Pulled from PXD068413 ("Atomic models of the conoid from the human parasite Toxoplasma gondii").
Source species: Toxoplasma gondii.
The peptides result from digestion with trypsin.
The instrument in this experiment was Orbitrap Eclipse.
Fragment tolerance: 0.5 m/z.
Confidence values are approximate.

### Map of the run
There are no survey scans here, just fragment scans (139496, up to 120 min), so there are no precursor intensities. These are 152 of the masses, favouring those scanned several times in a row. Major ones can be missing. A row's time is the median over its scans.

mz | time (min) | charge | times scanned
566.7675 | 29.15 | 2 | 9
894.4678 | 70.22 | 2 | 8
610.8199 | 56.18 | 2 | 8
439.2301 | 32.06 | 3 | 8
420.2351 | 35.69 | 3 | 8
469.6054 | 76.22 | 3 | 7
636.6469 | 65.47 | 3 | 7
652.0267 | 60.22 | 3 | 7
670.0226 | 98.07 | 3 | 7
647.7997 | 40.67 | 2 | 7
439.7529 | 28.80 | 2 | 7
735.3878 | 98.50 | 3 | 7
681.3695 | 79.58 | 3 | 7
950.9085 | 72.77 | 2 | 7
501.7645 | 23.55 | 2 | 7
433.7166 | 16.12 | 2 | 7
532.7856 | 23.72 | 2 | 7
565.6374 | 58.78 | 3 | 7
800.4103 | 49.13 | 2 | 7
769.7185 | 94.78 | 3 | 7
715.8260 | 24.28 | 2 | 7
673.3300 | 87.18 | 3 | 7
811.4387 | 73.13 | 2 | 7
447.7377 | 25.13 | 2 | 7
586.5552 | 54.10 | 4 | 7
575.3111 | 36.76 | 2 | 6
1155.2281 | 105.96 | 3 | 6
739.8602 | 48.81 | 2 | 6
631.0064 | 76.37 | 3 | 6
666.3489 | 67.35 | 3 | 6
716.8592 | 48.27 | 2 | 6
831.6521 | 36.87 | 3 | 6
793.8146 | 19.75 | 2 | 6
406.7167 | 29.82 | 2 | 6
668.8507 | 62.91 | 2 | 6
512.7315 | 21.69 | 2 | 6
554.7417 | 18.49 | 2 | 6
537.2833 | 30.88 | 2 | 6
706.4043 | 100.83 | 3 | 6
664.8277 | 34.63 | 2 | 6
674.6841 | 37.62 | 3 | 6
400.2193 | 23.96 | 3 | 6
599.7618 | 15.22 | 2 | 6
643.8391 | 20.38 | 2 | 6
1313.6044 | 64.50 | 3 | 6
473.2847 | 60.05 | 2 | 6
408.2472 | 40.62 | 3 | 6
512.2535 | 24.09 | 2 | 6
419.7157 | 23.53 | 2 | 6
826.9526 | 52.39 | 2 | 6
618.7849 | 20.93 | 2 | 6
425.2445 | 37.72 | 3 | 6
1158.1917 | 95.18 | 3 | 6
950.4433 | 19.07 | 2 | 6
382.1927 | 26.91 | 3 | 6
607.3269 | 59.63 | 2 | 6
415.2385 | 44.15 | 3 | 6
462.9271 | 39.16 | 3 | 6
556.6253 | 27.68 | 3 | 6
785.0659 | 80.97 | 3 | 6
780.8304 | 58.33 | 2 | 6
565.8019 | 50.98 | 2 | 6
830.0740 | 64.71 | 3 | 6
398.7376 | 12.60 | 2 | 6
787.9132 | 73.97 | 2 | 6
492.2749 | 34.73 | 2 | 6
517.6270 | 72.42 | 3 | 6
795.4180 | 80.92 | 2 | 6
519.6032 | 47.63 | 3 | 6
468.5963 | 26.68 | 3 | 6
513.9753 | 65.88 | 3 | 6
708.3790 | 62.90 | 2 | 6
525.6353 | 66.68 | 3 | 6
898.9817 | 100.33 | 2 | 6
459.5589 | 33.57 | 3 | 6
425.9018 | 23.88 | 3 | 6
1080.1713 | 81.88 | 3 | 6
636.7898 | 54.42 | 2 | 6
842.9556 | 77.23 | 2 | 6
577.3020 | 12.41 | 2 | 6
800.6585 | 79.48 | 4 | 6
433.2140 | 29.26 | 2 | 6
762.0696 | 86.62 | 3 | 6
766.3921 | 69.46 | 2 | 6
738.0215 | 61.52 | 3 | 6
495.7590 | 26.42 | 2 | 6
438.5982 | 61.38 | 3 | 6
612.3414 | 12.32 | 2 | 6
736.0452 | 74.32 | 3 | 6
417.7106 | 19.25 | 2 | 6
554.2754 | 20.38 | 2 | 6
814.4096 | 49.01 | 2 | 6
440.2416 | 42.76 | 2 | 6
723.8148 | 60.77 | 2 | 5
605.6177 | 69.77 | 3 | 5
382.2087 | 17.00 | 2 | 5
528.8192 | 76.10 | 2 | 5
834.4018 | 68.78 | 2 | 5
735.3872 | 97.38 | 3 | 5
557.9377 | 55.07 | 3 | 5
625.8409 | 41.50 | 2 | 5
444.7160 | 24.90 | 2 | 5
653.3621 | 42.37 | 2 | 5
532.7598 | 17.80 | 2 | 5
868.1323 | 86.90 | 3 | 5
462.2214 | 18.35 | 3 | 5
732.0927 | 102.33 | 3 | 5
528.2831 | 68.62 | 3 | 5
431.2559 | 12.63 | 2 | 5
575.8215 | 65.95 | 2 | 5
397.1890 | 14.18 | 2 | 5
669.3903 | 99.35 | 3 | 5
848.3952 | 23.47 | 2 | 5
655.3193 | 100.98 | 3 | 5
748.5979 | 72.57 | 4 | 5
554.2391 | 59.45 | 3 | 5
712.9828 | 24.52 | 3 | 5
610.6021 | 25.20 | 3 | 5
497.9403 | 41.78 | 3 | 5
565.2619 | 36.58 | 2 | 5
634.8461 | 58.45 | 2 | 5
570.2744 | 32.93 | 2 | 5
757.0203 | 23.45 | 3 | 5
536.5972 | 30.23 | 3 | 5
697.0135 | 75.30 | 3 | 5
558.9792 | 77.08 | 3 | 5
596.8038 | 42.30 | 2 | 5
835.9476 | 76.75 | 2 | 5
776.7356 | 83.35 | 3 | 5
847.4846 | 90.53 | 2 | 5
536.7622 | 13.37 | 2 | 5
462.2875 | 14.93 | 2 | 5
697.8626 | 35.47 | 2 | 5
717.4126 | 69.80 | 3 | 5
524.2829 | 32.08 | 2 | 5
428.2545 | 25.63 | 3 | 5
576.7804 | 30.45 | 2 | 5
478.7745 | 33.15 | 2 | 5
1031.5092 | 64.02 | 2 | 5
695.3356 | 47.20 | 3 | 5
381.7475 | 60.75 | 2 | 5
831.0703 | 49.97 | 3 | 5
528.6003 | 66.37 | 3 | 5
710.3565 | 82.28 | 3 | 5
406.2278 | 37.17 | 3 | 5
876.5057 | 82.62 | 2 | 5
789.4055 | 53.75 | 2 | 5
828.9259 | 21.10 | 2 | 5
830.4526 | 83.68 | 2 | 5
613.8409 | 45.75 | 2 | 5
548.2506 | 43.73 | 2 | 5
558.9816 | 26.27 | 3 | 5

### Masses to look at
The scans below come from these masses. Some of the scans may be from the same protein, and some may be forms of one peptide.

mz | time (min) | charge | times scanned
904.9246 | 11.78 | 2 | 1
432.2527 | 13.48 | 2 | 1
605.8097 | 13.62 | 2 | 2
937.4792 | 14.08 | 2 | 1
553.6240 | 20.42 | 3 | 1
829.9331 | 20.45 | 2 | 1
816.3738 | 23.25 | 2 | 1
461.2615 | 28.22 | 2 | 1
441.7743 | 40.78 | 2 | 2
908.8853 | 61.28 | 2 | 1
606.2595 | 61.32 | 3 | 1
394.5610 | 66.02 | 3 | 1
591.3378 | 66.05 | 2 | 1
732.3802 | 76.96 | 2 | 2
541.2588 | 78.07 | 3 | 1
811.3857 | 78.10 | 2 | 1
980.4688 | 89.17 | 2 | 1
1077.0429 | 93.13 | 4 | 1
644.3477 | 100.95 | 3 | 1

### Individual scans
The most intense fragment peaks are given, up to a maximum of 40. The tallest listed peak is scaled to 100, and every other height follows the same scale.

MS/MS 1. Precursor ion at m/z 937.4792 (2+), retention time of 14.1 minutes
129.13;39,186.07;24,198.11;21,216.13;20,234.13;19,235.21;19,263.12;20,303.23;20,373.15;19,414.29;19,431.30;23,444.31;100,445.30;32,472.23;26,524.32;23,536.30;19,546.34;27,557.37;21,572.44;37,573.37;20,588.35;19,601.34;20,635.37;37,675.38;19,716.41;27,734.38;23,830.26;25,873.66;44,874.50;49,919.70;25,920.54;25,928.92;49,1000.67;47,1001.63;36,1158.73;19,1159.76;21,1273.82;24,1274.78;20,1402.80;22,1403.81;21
Match: GSAAGKEDSAPTTEKPLSK
Confidence: 0.99
Peak labels:
| m/z | ion |
|---|---|
| 129.13 | y(1)-H2O |
| 198.11 | b(3)-H2O |
| 216.13 | b(3) |
| 234.13 | y(2) |
| 444.31 | y(4) |
| 445.30 | y(4) iso1 |
| 472.23 | b(6) |
| 536.30 | y(10)++ |
| 572.44 | y(5) |
| 601.34 | b(7) |
| 716.41 | b(8) |
| 830.26 | y(16)++ |
| 874.50 | b(10) |
| 928.92 | precursor-H2O++ |
| 1000.67 | y(9) |
| 1001.63 | y(9) iso1 |
| 1158.73 | y(11) |
| 1273.82 | y(12) |
| 1274.78 | y(12) iso1 |
| 1402.80 | y(13) |
| 1403.81 | y(13) iso1 |

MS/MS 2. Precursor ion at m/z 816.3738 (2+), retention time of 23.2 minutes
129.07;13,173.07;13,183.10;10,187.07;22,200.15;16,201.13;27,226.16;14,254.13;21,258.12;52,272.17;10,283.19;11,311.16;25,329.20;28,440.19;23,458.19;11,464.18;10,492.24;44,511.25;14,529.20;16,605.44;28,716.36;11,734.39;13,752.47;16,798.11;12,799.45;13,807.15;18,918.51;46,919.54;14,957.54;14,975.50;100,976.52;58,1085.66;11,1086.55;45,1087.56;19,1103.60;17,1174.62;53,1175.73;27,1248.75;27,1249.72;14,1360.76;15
Match: EAAGEAQGPSELSEEK
Confidence: 0.99
Peak labels:
| m/z | ion |
|---|---|
| 129.07 | y(1)-H2O |
| 173.07 | a(2) |
| 183.10 | b(2)-H2O |
| 201.13 | b(2) |
| 254.13 | b(3)-H2O |
| 258.12 | y(2)-H2O |
| 272.17 | b(3) |
| 311.16 | b(4)-H2O |
| 329.20 | b(4) |
| 440.19 | b(5)-H2O |
| 458.19 | b(5) |
| 492.24 | y(4) |
| 511.25 | b(6)-H2O |
| 529.20 | b(6) |
| 605.44 | y(5) |
| 716.36 | y(6)-H2O or y(14)++ |
| 734.39 | y(6) |
| 918.51 | y(8) |
| 919.54 | y(8) iso1 |
| 957.54 | y(9)-H2O |
| 975.50 | y(9) |
| 976.52 | y(9) iso1 |
| 1085.66 | y(10)-H2O |
| 1086.55 | y(10)-NH3 |
| 1087.56 | y(10)-NH3 iso1 |
| 1103.60 | y(10) |
| 1174.62 | y(11) |
| 1175.73 | y(11) iso1 |
| 1360.76 | y(13) |

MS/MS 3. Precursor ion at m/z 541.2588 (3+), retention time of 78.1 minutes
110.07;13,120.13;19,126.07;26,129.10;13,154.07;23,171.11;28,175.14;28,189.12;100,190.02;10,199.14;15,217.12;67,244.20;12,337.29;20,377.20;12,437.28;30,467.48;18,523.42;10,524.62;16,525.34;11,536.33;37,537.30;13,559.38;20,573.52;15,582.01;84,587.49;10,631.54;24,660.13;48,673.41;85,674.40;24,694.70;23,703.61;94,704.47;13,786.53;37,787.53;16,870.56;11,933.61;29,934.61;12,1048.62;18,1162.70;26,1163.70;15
Match: SESGVNDFLHVFDR
Confidence: 0.99
Peak labels:
| m/z | ion |
|---|---|
| 110.07 | imm(H) |
| 120.13 | imm(F) |
| 175.14 | y(1) |
| 189.12 | a(2) |
| 199.14 | b(2)-H2O |
| 217.12 | b(2) |
| 337.29 | y(5)++ |
| 437.28 | y(3) |
| 467.48 | y(7)++ |
| 524.62 | y(8)++ |
| 536.33 | y(4) |
| 537.30 | y(4) iso1 |
| 582.01 | y(9)++ |
| 631.54 | y(10)++ |
| 660.13 | y(11)++ |
| 673.41 | y(5) |
| 674.40 | y(5) iso1 |
| 703.61 | y(12)++ |
| 786.53 | y(6) |
| 787.53 | y(6) iso1 |
| 933.61 | y(7) |
| 934.61 | y(7) iso1 |
| 1048.62 | y(8) |
| 1162.70 | y(9) |
| 1163.70 | y(9) iso1 |

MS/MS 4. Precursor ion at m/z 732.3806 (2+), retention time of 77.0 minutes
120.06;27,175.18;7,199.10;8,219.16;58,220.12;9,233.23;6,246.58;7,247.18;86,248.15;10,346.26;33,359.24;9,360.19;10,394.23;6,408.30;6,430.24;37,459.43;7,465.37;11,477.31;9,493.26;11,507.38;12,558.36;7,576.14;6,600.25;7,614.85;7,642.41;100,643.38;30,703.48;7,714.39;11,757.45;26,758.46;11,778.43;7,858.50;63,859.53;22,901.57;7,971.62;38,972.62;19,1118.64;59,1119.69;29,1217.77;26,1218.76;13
Match: FVVFLTDPDAPSR
Confidence: 0.99
Peak labels:
| m/z | ion |
|---|---|
| 175.18 | y(1) |
| 219.16 | a(2) |
| 247.18 | b(2) |
| 346.26 | b(3) |
| 359.24 | y(3) |
| 430.24 | y(4) |
| 465.37 | a(4) |
| 477.31 | y(9)-H2O++ |
| 493.26 | b(4) |
| 642.41 | y(6) |
| 643.38 | y(6) iso1 |
| 757.45 | y(7) |
| 758.46 | y(7) iso1 |
| 858.50 | y(8) |
| 859.53 | y(8) iso1 |
| 901.57 | b(8)-H2O |
| 971.62 | y(9) |
| 972.62 | y(9) iso1 |
| 1118.64 | y(10) |
| 1119.69 | y(10) iso1 |
| 1217.77 | y(11) |
| 1218.76 | y(11) iso1 |

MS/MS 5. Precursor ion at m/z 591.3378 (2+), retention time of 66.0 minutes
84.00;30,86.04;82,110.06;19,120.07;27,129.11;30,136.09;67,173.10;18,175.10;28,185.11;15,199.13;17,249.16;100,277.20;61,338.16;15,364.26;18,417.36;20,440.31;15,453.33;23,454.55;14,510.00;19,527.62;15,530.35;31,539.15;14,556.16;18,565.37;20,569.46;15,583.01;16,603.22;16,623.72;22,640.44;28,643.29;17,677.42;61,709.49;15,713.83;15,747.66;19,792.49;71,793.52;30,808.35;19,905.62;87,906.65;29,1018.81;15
Match: YLLDFIGGKR
Confidence: 0.99
Peak labels:
| m/z | ion |
|---|---|
| 86.04 | imm(L/I) |
| 120.07 | imm(F) |
| 175.10 | y(1) |
| 249.16 | a(2) |
| 277.20 | b(2) |
| 417.36 | y(4) |
| 453.33 | y(8)++ |
| 510.00 | y(9)++ |
| 530.35 | y(5) |
| 677.42 | y(6) |
| 792.49 | y(7) |
| 793.52 | y(7) iso1 |
| 905.62 | y(8) |
| 906.65 | y(8) iso1 |

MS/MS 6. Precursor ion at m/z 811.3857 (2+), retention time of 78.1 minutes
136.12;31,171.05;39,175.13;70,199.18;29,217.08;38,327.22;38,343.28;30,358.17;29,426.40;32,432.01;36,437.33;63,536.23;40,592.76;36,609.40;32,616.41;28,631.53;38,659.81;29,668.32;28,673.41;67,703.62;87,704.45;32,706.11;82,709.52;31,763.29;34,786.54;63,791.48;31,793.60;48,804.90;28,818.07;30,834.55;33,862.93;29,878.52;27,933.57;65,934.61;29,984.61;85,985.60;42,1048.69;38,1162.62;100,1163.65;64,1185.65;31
Same neutral mass as scan 3, in a different charge state and at about the same time. Recurring here: that scan's y(5), y(6), y(7), y(8), y(9), y(10)++, y(11)++ and y(12)++.
Match: SESGVNDFLHVFDR
Confidence: 0.99
Peak labels:
| m/z | ion |
|---|---|
| 175.13 | y(1) |
| 199.18 | b(2)-H2O |
| 217.08 | b(2) |
| 343.28 | b(4)-H2O |
| 437.33 | y(3) |
| 536.23 | y(4) |
| 631.53 | y(10)++ |
| 659.81 | y(11)++ |
| 673.41 | y(5) |
| 703.62 | y(12)++ |
| 786.54 | y(6) |
| 933.57 | y(7) |
| 934.61 | y(7) iso1 |
| 1048.69 | y(8) |
| 1162.62 | y(9) |
| 1163.65 | y(9) iso1 |
| 1185.65 | b(11) |

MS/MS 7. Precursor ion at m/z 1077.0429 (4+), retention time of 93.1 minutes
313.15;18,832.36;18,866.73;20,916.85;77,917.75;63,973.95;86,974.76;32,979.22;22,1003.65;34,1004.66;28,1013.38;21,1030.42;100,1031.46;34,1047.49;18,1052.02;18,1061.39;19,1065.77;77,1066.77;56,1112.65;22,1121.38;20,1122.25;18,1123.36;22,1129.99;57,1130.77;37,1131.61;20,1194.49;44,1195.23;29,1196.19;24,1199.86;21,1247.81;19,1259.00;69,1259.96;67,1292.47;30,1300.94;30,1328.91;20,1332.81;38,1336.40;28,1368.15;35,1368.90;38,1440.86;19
Match: GTTAVSPDHFVSQLQAM(+15.99)EEQALN(+0.98)PIQSESLRGPPIPGERV selected as M+2
Confidence: 0.60
Next best: GTTAVSPDHFVSQLQAM(+15.99)EEQALNPIQ(+0.98)SESLRGPPIPGERV selected as M+2 (confidence 0.25)
Peak labels (first sequence):
| m/z | ion |
|---|---|
| 313.15 | b(4)-H2O |
| 916.85 | y(17)++ |
| 973.95 | y(18)++ |
| 1013.38 | b(10) |
| 1112.65 | b(11) |
| 1121.38 | y(21)-H2O++ |
| 1129.99 | y(21)++ |
| 1194.49 | y(22)++ |
| 1259.00 | y(23)++ |
| 1332.81 | y(24)++ |
| 1368.15 | y(25)++ |
| 1440.86 | b(14) or b(27)-NH3++ |

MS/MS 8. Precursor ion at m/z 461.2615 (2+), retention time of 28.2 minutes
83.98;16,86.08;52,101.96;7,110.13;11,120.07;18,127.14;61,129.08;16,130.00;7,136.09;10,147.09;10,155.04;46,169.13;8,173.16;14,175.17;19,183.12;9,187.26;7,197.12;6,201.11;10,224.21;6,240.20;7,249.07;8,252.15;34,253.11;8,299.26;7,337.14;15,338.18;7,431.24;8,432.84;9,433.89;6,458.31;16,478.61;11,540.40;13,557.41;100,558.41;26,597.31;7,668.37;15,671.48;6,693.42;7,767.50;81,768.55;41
Match: GPPIPGERV
Confidence: 0.98
Peak labels:
| m/z | ion |
|---|---|
| 86.08 | imm(L/I) |
| 127.14 | a(2) |
| 155.04 | b(2) |
| 224.21 | a(3) |
| 252.15 | b(3) |
| 432.84 | y(8)++ |
| 540.40 | y(5)-NH3 |
| 557.41 | y(5) |
| 558.41 | y(5) iso1 |
| 767.50 | y(7) |
| 768.55 | y(7) iso1 |

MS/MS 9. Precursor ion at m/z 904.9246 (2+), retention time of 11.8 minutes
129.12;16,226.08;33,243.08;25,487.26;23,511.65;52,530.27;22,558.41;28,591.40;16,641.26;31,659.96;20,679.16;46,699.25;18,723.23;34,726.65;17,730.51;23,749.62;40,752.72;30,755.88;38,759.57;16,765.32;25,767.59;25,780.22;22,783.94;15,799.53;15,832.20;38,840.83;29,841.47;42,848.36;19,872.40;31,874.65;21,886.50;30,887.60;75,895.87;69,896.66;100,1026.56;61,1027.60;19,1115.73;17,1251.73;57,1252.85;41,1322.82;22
Match: NQDEAPKPTEHASQEK
Confidence: 0.99
Peak labels:
| m/z | ion |
|---|---|
| 129.12 | y(1)-H2O |
| 226.08 | b(2)-NH3 |
| 243.08 | b(2) |
| 487.26 | b(4) |
| 530.27 | a(5) |
| 558.41 | b(5) |
| 659.96 | b(12)++ |
| 699.25 | y(6) |
| 726.65 | y(13)++ |
| 765.32 | b(7)-H2O |
| 767.59 | b(14)++ |
| 783.94 | y(14)++ |
| 832.20 | b(15)++ |
| 848.36 | y(15)++ |
| 895.87 | precursor-H2O++ |
| 1026.56 | y(9) |
| 1027.60 | y(9) iso1 |
| 1251.73 | y(11) |
| 1252.85 | y(11) iso1 |
| 1322.82 | y(12) |

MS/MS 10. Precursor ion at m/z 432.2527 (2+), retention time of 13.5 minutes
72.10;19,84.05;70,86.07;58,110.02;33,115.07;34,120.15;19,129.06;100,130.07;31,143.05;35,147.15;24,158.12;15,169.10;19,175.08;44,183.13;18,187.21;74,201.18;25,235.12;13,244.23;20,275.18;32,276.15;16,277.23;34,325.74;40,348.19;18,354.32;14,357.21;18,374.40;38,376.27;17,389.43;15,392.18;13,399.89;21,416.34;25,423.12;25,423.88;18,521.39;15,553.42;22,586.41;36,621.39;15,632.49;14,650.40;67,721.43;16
Match: AAAEFVKK
Confidence: 0.99
Peak labels:
| m/z | ion |
|---|---|
| 72.10 | imm(V) |
| 115.07 | a(2) |
| 120.15 | imm(F) |
| 129.06 | y(1)-H2O |
| 143.05 | b(2) |
| 147.15 | y(1) |
| 275.18 | y(2) |
| 325.74 | y(5)++ |
| 357.21 | y(3)-NH3 |
| 374.40 | y(3) |
| 423.12 | precursor-H2O++ |
| 521.39 | y(4) |
| 650.40 | y(5) |
| 721.43 | y(6) |

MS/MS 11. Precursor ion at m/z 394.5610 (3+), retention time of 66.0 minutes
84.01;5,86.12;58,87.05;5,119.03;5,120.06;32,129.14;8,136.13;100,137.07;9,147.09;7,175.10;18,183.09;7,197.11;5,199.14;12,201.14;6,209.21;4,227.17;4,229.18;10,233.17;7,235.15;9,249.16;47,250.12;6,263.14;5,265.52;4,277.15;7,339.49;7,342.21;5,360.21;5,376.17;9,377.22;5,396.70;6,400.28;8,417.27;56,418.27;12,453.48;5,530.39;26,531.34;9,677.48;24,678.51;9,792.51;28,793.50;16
The same neutral mass as scan 5, in a different charge state and at about the same time. Shared peaks include that scan's b(2), y(1), y(4), y(5), y(6), y(7) and y(8)++.
Match: YLLDFIGGKR
Confidence: 0.99
Peak labels:
| m/z | ion |
|---|---|
| 86.12 | imm(L/I) |
| 120.06 | imm(F) |
| 136.13 | imm(Y) |
| 175.10 | y(1) |
| 209.21 | y(4)++ |
| 249.16 | a(2) |
| 277.15 | b(2) |
| 342.21 | y(3)-H2O |
| 360.21 | y(3) |
| 396.70 | y(7)++ |
| 400.28 | y(4)-NH3 |
| 417.27 | y(4) |
| 418.27 | y(4) iso1 |
| 453.48 | y(8)++ |
| 530.39 | y(5) |
| 531.34 | y(5) iso1 |
| 677.48 | y(6) |
| 678.51 | y(6) iso1 |
| 792.51 | y(7) |
| 793.50 | y(7) iso1 |

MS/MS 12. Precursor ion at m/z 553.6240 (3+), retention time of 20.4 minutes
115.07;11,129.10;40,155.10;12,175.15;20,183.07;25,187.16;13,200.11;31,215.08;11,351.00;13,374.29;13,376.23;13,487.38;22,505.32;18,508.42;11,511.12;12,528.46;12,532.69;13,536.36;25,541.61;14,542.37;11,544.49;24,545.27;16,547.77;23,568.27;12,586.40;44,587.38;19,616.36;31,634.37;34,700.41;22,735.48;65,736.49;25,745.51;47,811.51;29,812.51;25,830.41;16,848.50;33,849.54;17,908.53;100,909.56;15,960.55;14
Match: KLAESGPQLTEEQTK
Confidence: 0.90
Peak labels:
| m/z | ion |
|---|---|
| 129.10 | y(1)-H2O |
| 376.23 | y(3) |
| 487.38 | y(4)-H2O |
| 505.32 | y(4) |
| 528.46 | y(9)-H2O++ |
| 547.77 | precursor-H2O+++ |
| 568.27 | b(6)-H2O |
| 586.40 | b(6) |
| 587.38 | b(6) iso1 |
| 616.36 | y(5)-H2O |
| 634.37 | y(5) |
| 700.41 | y(13)-H2O++ |
| 735.48 | y(6) |
| 736.49 | y(6) iso1 |
| 811.51 | b(8) |
| 848.50 | y(7) |
| 849.54 | y(7) iso1 |

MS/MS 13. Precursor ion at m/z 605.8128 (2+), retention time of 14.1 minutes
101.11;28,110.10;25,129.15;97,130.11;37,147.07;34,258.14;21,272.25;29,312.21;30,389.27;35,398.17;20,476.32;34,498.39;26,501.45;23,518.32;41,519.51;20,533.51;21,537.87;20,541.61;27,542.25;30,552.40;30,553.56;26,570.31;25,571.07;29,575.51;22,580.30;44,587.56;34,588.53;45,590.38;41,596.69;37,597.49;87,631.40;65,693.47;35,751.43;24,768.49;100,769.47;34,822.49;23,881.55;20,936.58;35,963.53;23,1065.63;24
Match: AGSNLHLENQK
Confidence: 0.99
Peak labels:
| m/z | ion |
|---|---|
| 101.11 | a(2) |
| 110.10 | imm(H) |
| 129.15 | b(2) |
| 147.07 | y(1) |
| 258.14 | y(2)-NH3 |
| 312.21 | b(4)-H2O |
| 389.27 | y(3) |
| 498.39 | y(8)++ |
| 518.32 | y(4) |
| 570.31 | y(10)++ |
| 580.30 | b(6) |
| 596.69 | precursor-H2O++ |
| 631.40 | y(5) |
| 693.47 | b(7) |
| 751.43 | y(6)-NH3 |
| 768.49 | y(6) |
| 769.47 | y(6) iso1 |
| 822.49 | b(8) |
| 881.55 | y(7) |
| 936.58 | b(9) |
| 1065.63 | y(9)-NH3 |

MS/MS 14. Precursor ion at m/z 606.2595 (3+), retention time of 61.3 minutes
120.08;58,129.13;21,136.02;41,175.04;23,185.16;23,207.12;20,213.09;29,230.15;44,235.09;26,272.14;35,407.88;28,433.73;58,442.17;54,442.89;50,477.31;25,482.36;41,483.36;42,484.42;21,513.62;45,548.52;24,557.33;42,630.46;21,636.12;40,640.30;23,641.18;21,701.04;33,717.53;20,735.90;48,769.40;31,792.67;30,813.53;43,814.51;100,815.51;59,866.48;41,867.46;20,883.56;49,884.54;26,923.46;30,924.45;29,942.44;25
Match: ADC(+57.02)DLATFGPEYC(+57.02)AAR
Confidence: 0.99
Peak labels:
| m/z | ion |
|---|---|
| 120.08 | imm(F) |
| 136.02 | imm(Y) |
| 175.04 | y(1) |
| 433.73 | y(7)++ |
| 477.31 | y(4) |
| 640.30 | y(5) |
| 735.90 | y(13)++ |
| 769.40 | y(6) |
| 866.48 | y(7) |
| 867.46 | y(7) iso1 |
| 923.46 | y(8) |

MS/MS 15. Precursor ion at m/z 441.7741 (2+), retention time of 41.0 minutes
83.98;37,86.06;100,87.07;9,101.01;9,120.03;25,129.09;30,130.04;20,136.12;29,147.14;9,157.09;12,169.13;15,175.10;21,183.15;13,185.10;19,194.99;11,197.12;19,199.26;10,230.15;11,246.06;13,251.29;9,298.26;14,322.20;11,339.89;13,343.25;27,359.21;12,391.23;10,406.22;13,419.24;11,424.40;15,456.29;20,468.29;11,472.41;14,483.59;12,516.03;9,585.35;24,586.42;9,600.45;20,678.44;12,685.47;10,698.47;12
Match: not identified

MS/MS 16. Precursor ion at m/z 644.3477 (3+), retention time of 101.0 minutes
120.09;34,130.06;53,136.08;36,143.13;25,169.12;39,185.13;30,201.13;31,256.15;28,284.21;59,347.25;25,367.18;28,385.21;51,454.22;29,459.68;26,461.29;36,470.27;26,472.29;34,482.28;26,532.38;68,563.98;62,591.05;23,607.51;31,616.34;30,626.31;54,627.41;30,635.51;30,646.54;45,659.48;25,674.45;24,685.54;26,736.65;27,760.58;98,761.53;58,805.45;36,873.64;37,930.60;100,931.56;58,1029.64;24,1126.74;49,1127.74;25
Match: YGIPWTSPVGIDLANLSK
Confidence: 0.99
Peak labels:
| m/z | ion |
|---|---|
| 136.08 | imm(Y) |
| 347.25 | y(3) |
| 461.29 | y(4) |
| 532.38 | y(5) |
| 563.98 | y(11)++ |
| 607.51 | y(12)++ |
| 760.58 | y(7) |
| 761.53 | y(7) iso1 |
| 805.45 | b(7) |
| 873.64 | y(8) |
| 930.60 | y(9) |
| 931.56 | y(9) iso1 |
| 1029.64 | y(10) |
| 1126.74 | y(11) |
| 1127.74 | y(11) iso1 |

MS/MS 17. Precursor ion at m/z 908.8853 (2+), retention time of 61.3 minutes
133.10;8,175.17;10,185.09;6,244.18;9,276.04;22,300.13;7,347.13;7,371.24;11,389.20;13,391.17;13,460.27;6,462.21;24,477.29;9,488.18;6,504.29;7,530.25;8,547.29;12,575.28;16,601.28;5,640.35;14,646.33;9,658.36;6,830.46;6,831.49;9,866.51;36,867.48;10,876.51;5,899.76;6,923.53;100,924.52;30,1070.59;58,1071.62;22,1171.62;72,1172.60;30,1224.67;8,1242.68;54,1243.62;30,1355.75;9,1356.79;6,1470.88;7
Same neutral mass as scan 14, at another charge and at about the same time. Recurring here: scan 14's y(1), y(4), y(5), y(7) and y(8).
Match: ADC(+57.02)DLATFGPEYC(+57.02)AAR
Confidence: 0.99
Peak labels:
| m/z | ion |
|---|---|
| 175.17 | y(1) |
| 300.13 | y(3)-NH3 |
| 347.13 | b(3) |
| 460.27 | y(4)-NH3 |
| 462.21 | b(4) |
| 477.29 | y(4) |
| 547.29 | a(5) |
| 575.28 | b(5) |
| 640.35 | y(5) |
| 646.33 | b(6) |
| 866.51 | y(7) |
| 867.48 | y(7) iso1 |
| 876.51 | b(8)-H2O |
| 923.53 | y(8) |
| 924.52 | y(8) iso1 |
| 1070.59 | y(9) |
| 1071.62 | y(9) iso1 |
| 1171.62 | y(10) |
| 1172.60 | y(10) iso1 |
| 1224.67 | y(11)-H2O |
| 1242.68 | y(11) |
| 1243.62 | y(11) iso1 |
| 1355.75 | y(12) |
| 1356.79 | y(12) iso1 |
| 1470.88 | y(13) |

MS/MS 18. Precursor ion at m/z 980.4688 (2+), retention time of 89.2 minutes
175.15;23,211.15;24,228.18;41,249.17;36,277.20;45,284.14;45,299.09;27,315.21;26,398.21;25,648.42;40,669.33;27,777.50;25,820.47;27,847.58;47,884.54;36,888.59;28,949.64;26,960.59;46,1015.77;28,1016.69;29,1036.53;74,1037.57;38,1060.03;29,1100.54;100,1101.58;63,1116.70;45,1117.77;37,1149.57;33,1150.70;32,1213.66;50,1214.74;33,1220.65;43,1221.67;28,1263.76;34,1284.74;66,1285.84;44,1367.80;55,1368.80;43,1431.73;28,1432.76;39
Match: VQSTLFAISEGGDM(+15.99)FWR
Confidence: 0.99
Peak labels:
| m/z | ion |
|---|---|
| 175.15 | y(1) |
| 211.15 | b(2)-NH3 |
| 228.18 | b(2) |
| 315.21 | b(3) |
| 398.21 | b(4)-H2O |
| 884.54 | y(7) |
| 1100.54 | y(9) |
| 1101.58 | y(9) iso1 |
| 1213.66 | y(10) |
| 1214.74 | y(10) iso1 |
| 1284.74 | y(11) |
| 1285.84 | y(11) iso1 |
| 1431.73 | y(12) |

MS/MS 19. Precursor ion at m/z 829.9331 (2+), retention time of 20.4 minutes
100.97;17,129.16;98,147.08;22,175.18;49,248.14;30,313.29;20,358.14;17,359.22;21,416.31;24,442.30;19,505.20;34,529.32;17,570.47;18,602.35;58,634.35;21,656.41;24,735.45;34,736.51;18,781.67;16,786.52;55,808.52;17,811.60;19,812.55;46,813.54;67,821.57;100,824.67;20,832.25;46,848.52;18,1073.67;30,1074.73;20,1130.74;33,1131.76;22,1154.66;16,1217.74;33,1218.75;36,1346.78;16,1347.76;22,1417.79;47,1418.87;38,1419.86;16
Same neutral mass as scan 12, at another charge and at about the same time. The peaks in common include scan 12's b(8), y(4), y(5), y(6) and y(7).
Match: KLAESGPQLTEEQTK
Confidence: 0.99
Peak labels:
| m/z | ion |
|---|---|
| 100.97 | a(1) |
| 129.16 | y(1)-H2O |
| 147.08 | y(1) |
| 248.14 | y(2) |
| 313.29 | b(3) |
| 358.14 | y(3)-H2O |
| 359.22 | y(3)-NH3 |
| 442.30 | b(4) |
| 505.20 | y(4) |
| 529.32 | b(5) |
| 634.35 | y(5) |
| 735.45 | y(6) |
| 736.51 | y(6) iso1 |
| 811.60 | b(8) |
| 848.52 | y(7) |
| 1073.67 | y(9) |
| 1074.73 | y(9) iso1 |
| 1130.74 | y(10) |
| 1131.76 | y(10) iso1 |
| 1154.66 | b(11) |
| 1217.74 | y(11) |
| 1346.78 | y(12) |
| 1417.79 | y(13) |
| 1418.87 | y(13) iso1 |

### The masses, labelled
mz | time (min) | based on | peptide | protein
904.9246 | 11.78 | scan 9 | NQDEAPKPTEHASQEK | EF-hand domain-containing protein (A0A7J6K2G7)
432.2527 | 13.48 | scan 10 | AAAEFVKK | EF-hand domain-containing protein (A0A7J6K2G7)
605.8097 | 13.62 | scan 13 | AGSNLHLENQK | EF-hand domain-containing protein (A0A7J6K2G7)
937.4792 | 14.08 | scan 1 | GSAAGKEDSAPTTEKPLSK | EF-hand domain-containing protein (A0A7J6K2G7)
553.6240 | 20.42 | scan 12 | KLAESGPQLTEEQTK | EF-hand domain-containing protein (A0A7J6K2G7)
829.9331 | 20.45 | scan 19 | KLAESGPQLTEEQTK | EF-hand domain-containing protein (A0A7J6K2G7)
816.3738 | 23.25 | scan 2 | EAAGEAQGPSELSEEK | EF-hand domain-containing protein (A0A7J6K2G7)
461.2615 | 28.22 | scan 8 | GPPIPGERV | EF-hand domain-containing protein (A0A7J6K2G7)
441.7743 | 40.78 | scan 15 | unknown | -
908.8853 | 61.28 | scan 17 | ADC(+57.02)DLATFGPEYC(+57.02)AAR | EF-hand domain-containing protein (A0A7J6K2G7)
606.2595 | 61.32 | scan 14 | ADC(+57.02)DLATFGPEYC(+57.02)AAR | EF-hand domain-containing protein (A0A7J6K2G7)
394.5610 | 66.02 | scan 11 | YLLDFIGGKR | EF-hand domain-containing protein (A0A7J6K2G7)
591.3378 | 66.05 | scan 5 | YLLDFIGGKR | EF-hand domain-containing protein (A0A7J6K2G7)
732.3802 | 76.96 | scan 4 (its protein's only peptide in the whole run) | FVVFLTDPDAPSR | Phosphatidylethanolamine-binding protein (A0A125YWH5) (rests on one peptide)
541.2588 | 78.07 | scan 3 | SESGVNDFLHVFDR | EF-hand domain-containing protein (A0A7J6K2G7)
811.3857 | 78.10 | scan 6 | SESGVNDFLHVFDR | EF-hand domain-containing protein (A0A7J6K2G7)
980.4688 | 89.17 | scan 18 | VQSTLFAISEGGDM(+15.99)FWR | EF-hand domain-containing protein (A0A7J6K2G7)
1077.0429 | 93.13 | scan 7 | GTTAVSPDHFVSQLQAM(+15.99)EEQALN(+0.98)PIQSESLRGPPIPGERV selected as M+2 (uncertain) | EF-hand domain-containing protein (A0A7J6K2G7)
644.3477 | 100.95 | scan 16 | YGIPWTSPVGIDLANLSK | EF-hand domain-containing protein (A0A7J6K2G7)

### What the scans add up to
- Scans 1, 2, 3, 5, 6, 7, 8, 9, 10, 11, 12, 13, 14, 16, 17, 18 and 19: 13 peptides of EF-hand domain-containing protein (TGRH88_074750, A0A7J6K2G7). These scans cover residues 288-303, 456-471, 495-513, 519-526, 536-550, 570-580, 584-599, 1054-1070, 1120-1133, 1172-1189 and 1205-1254 of its 1254 residues.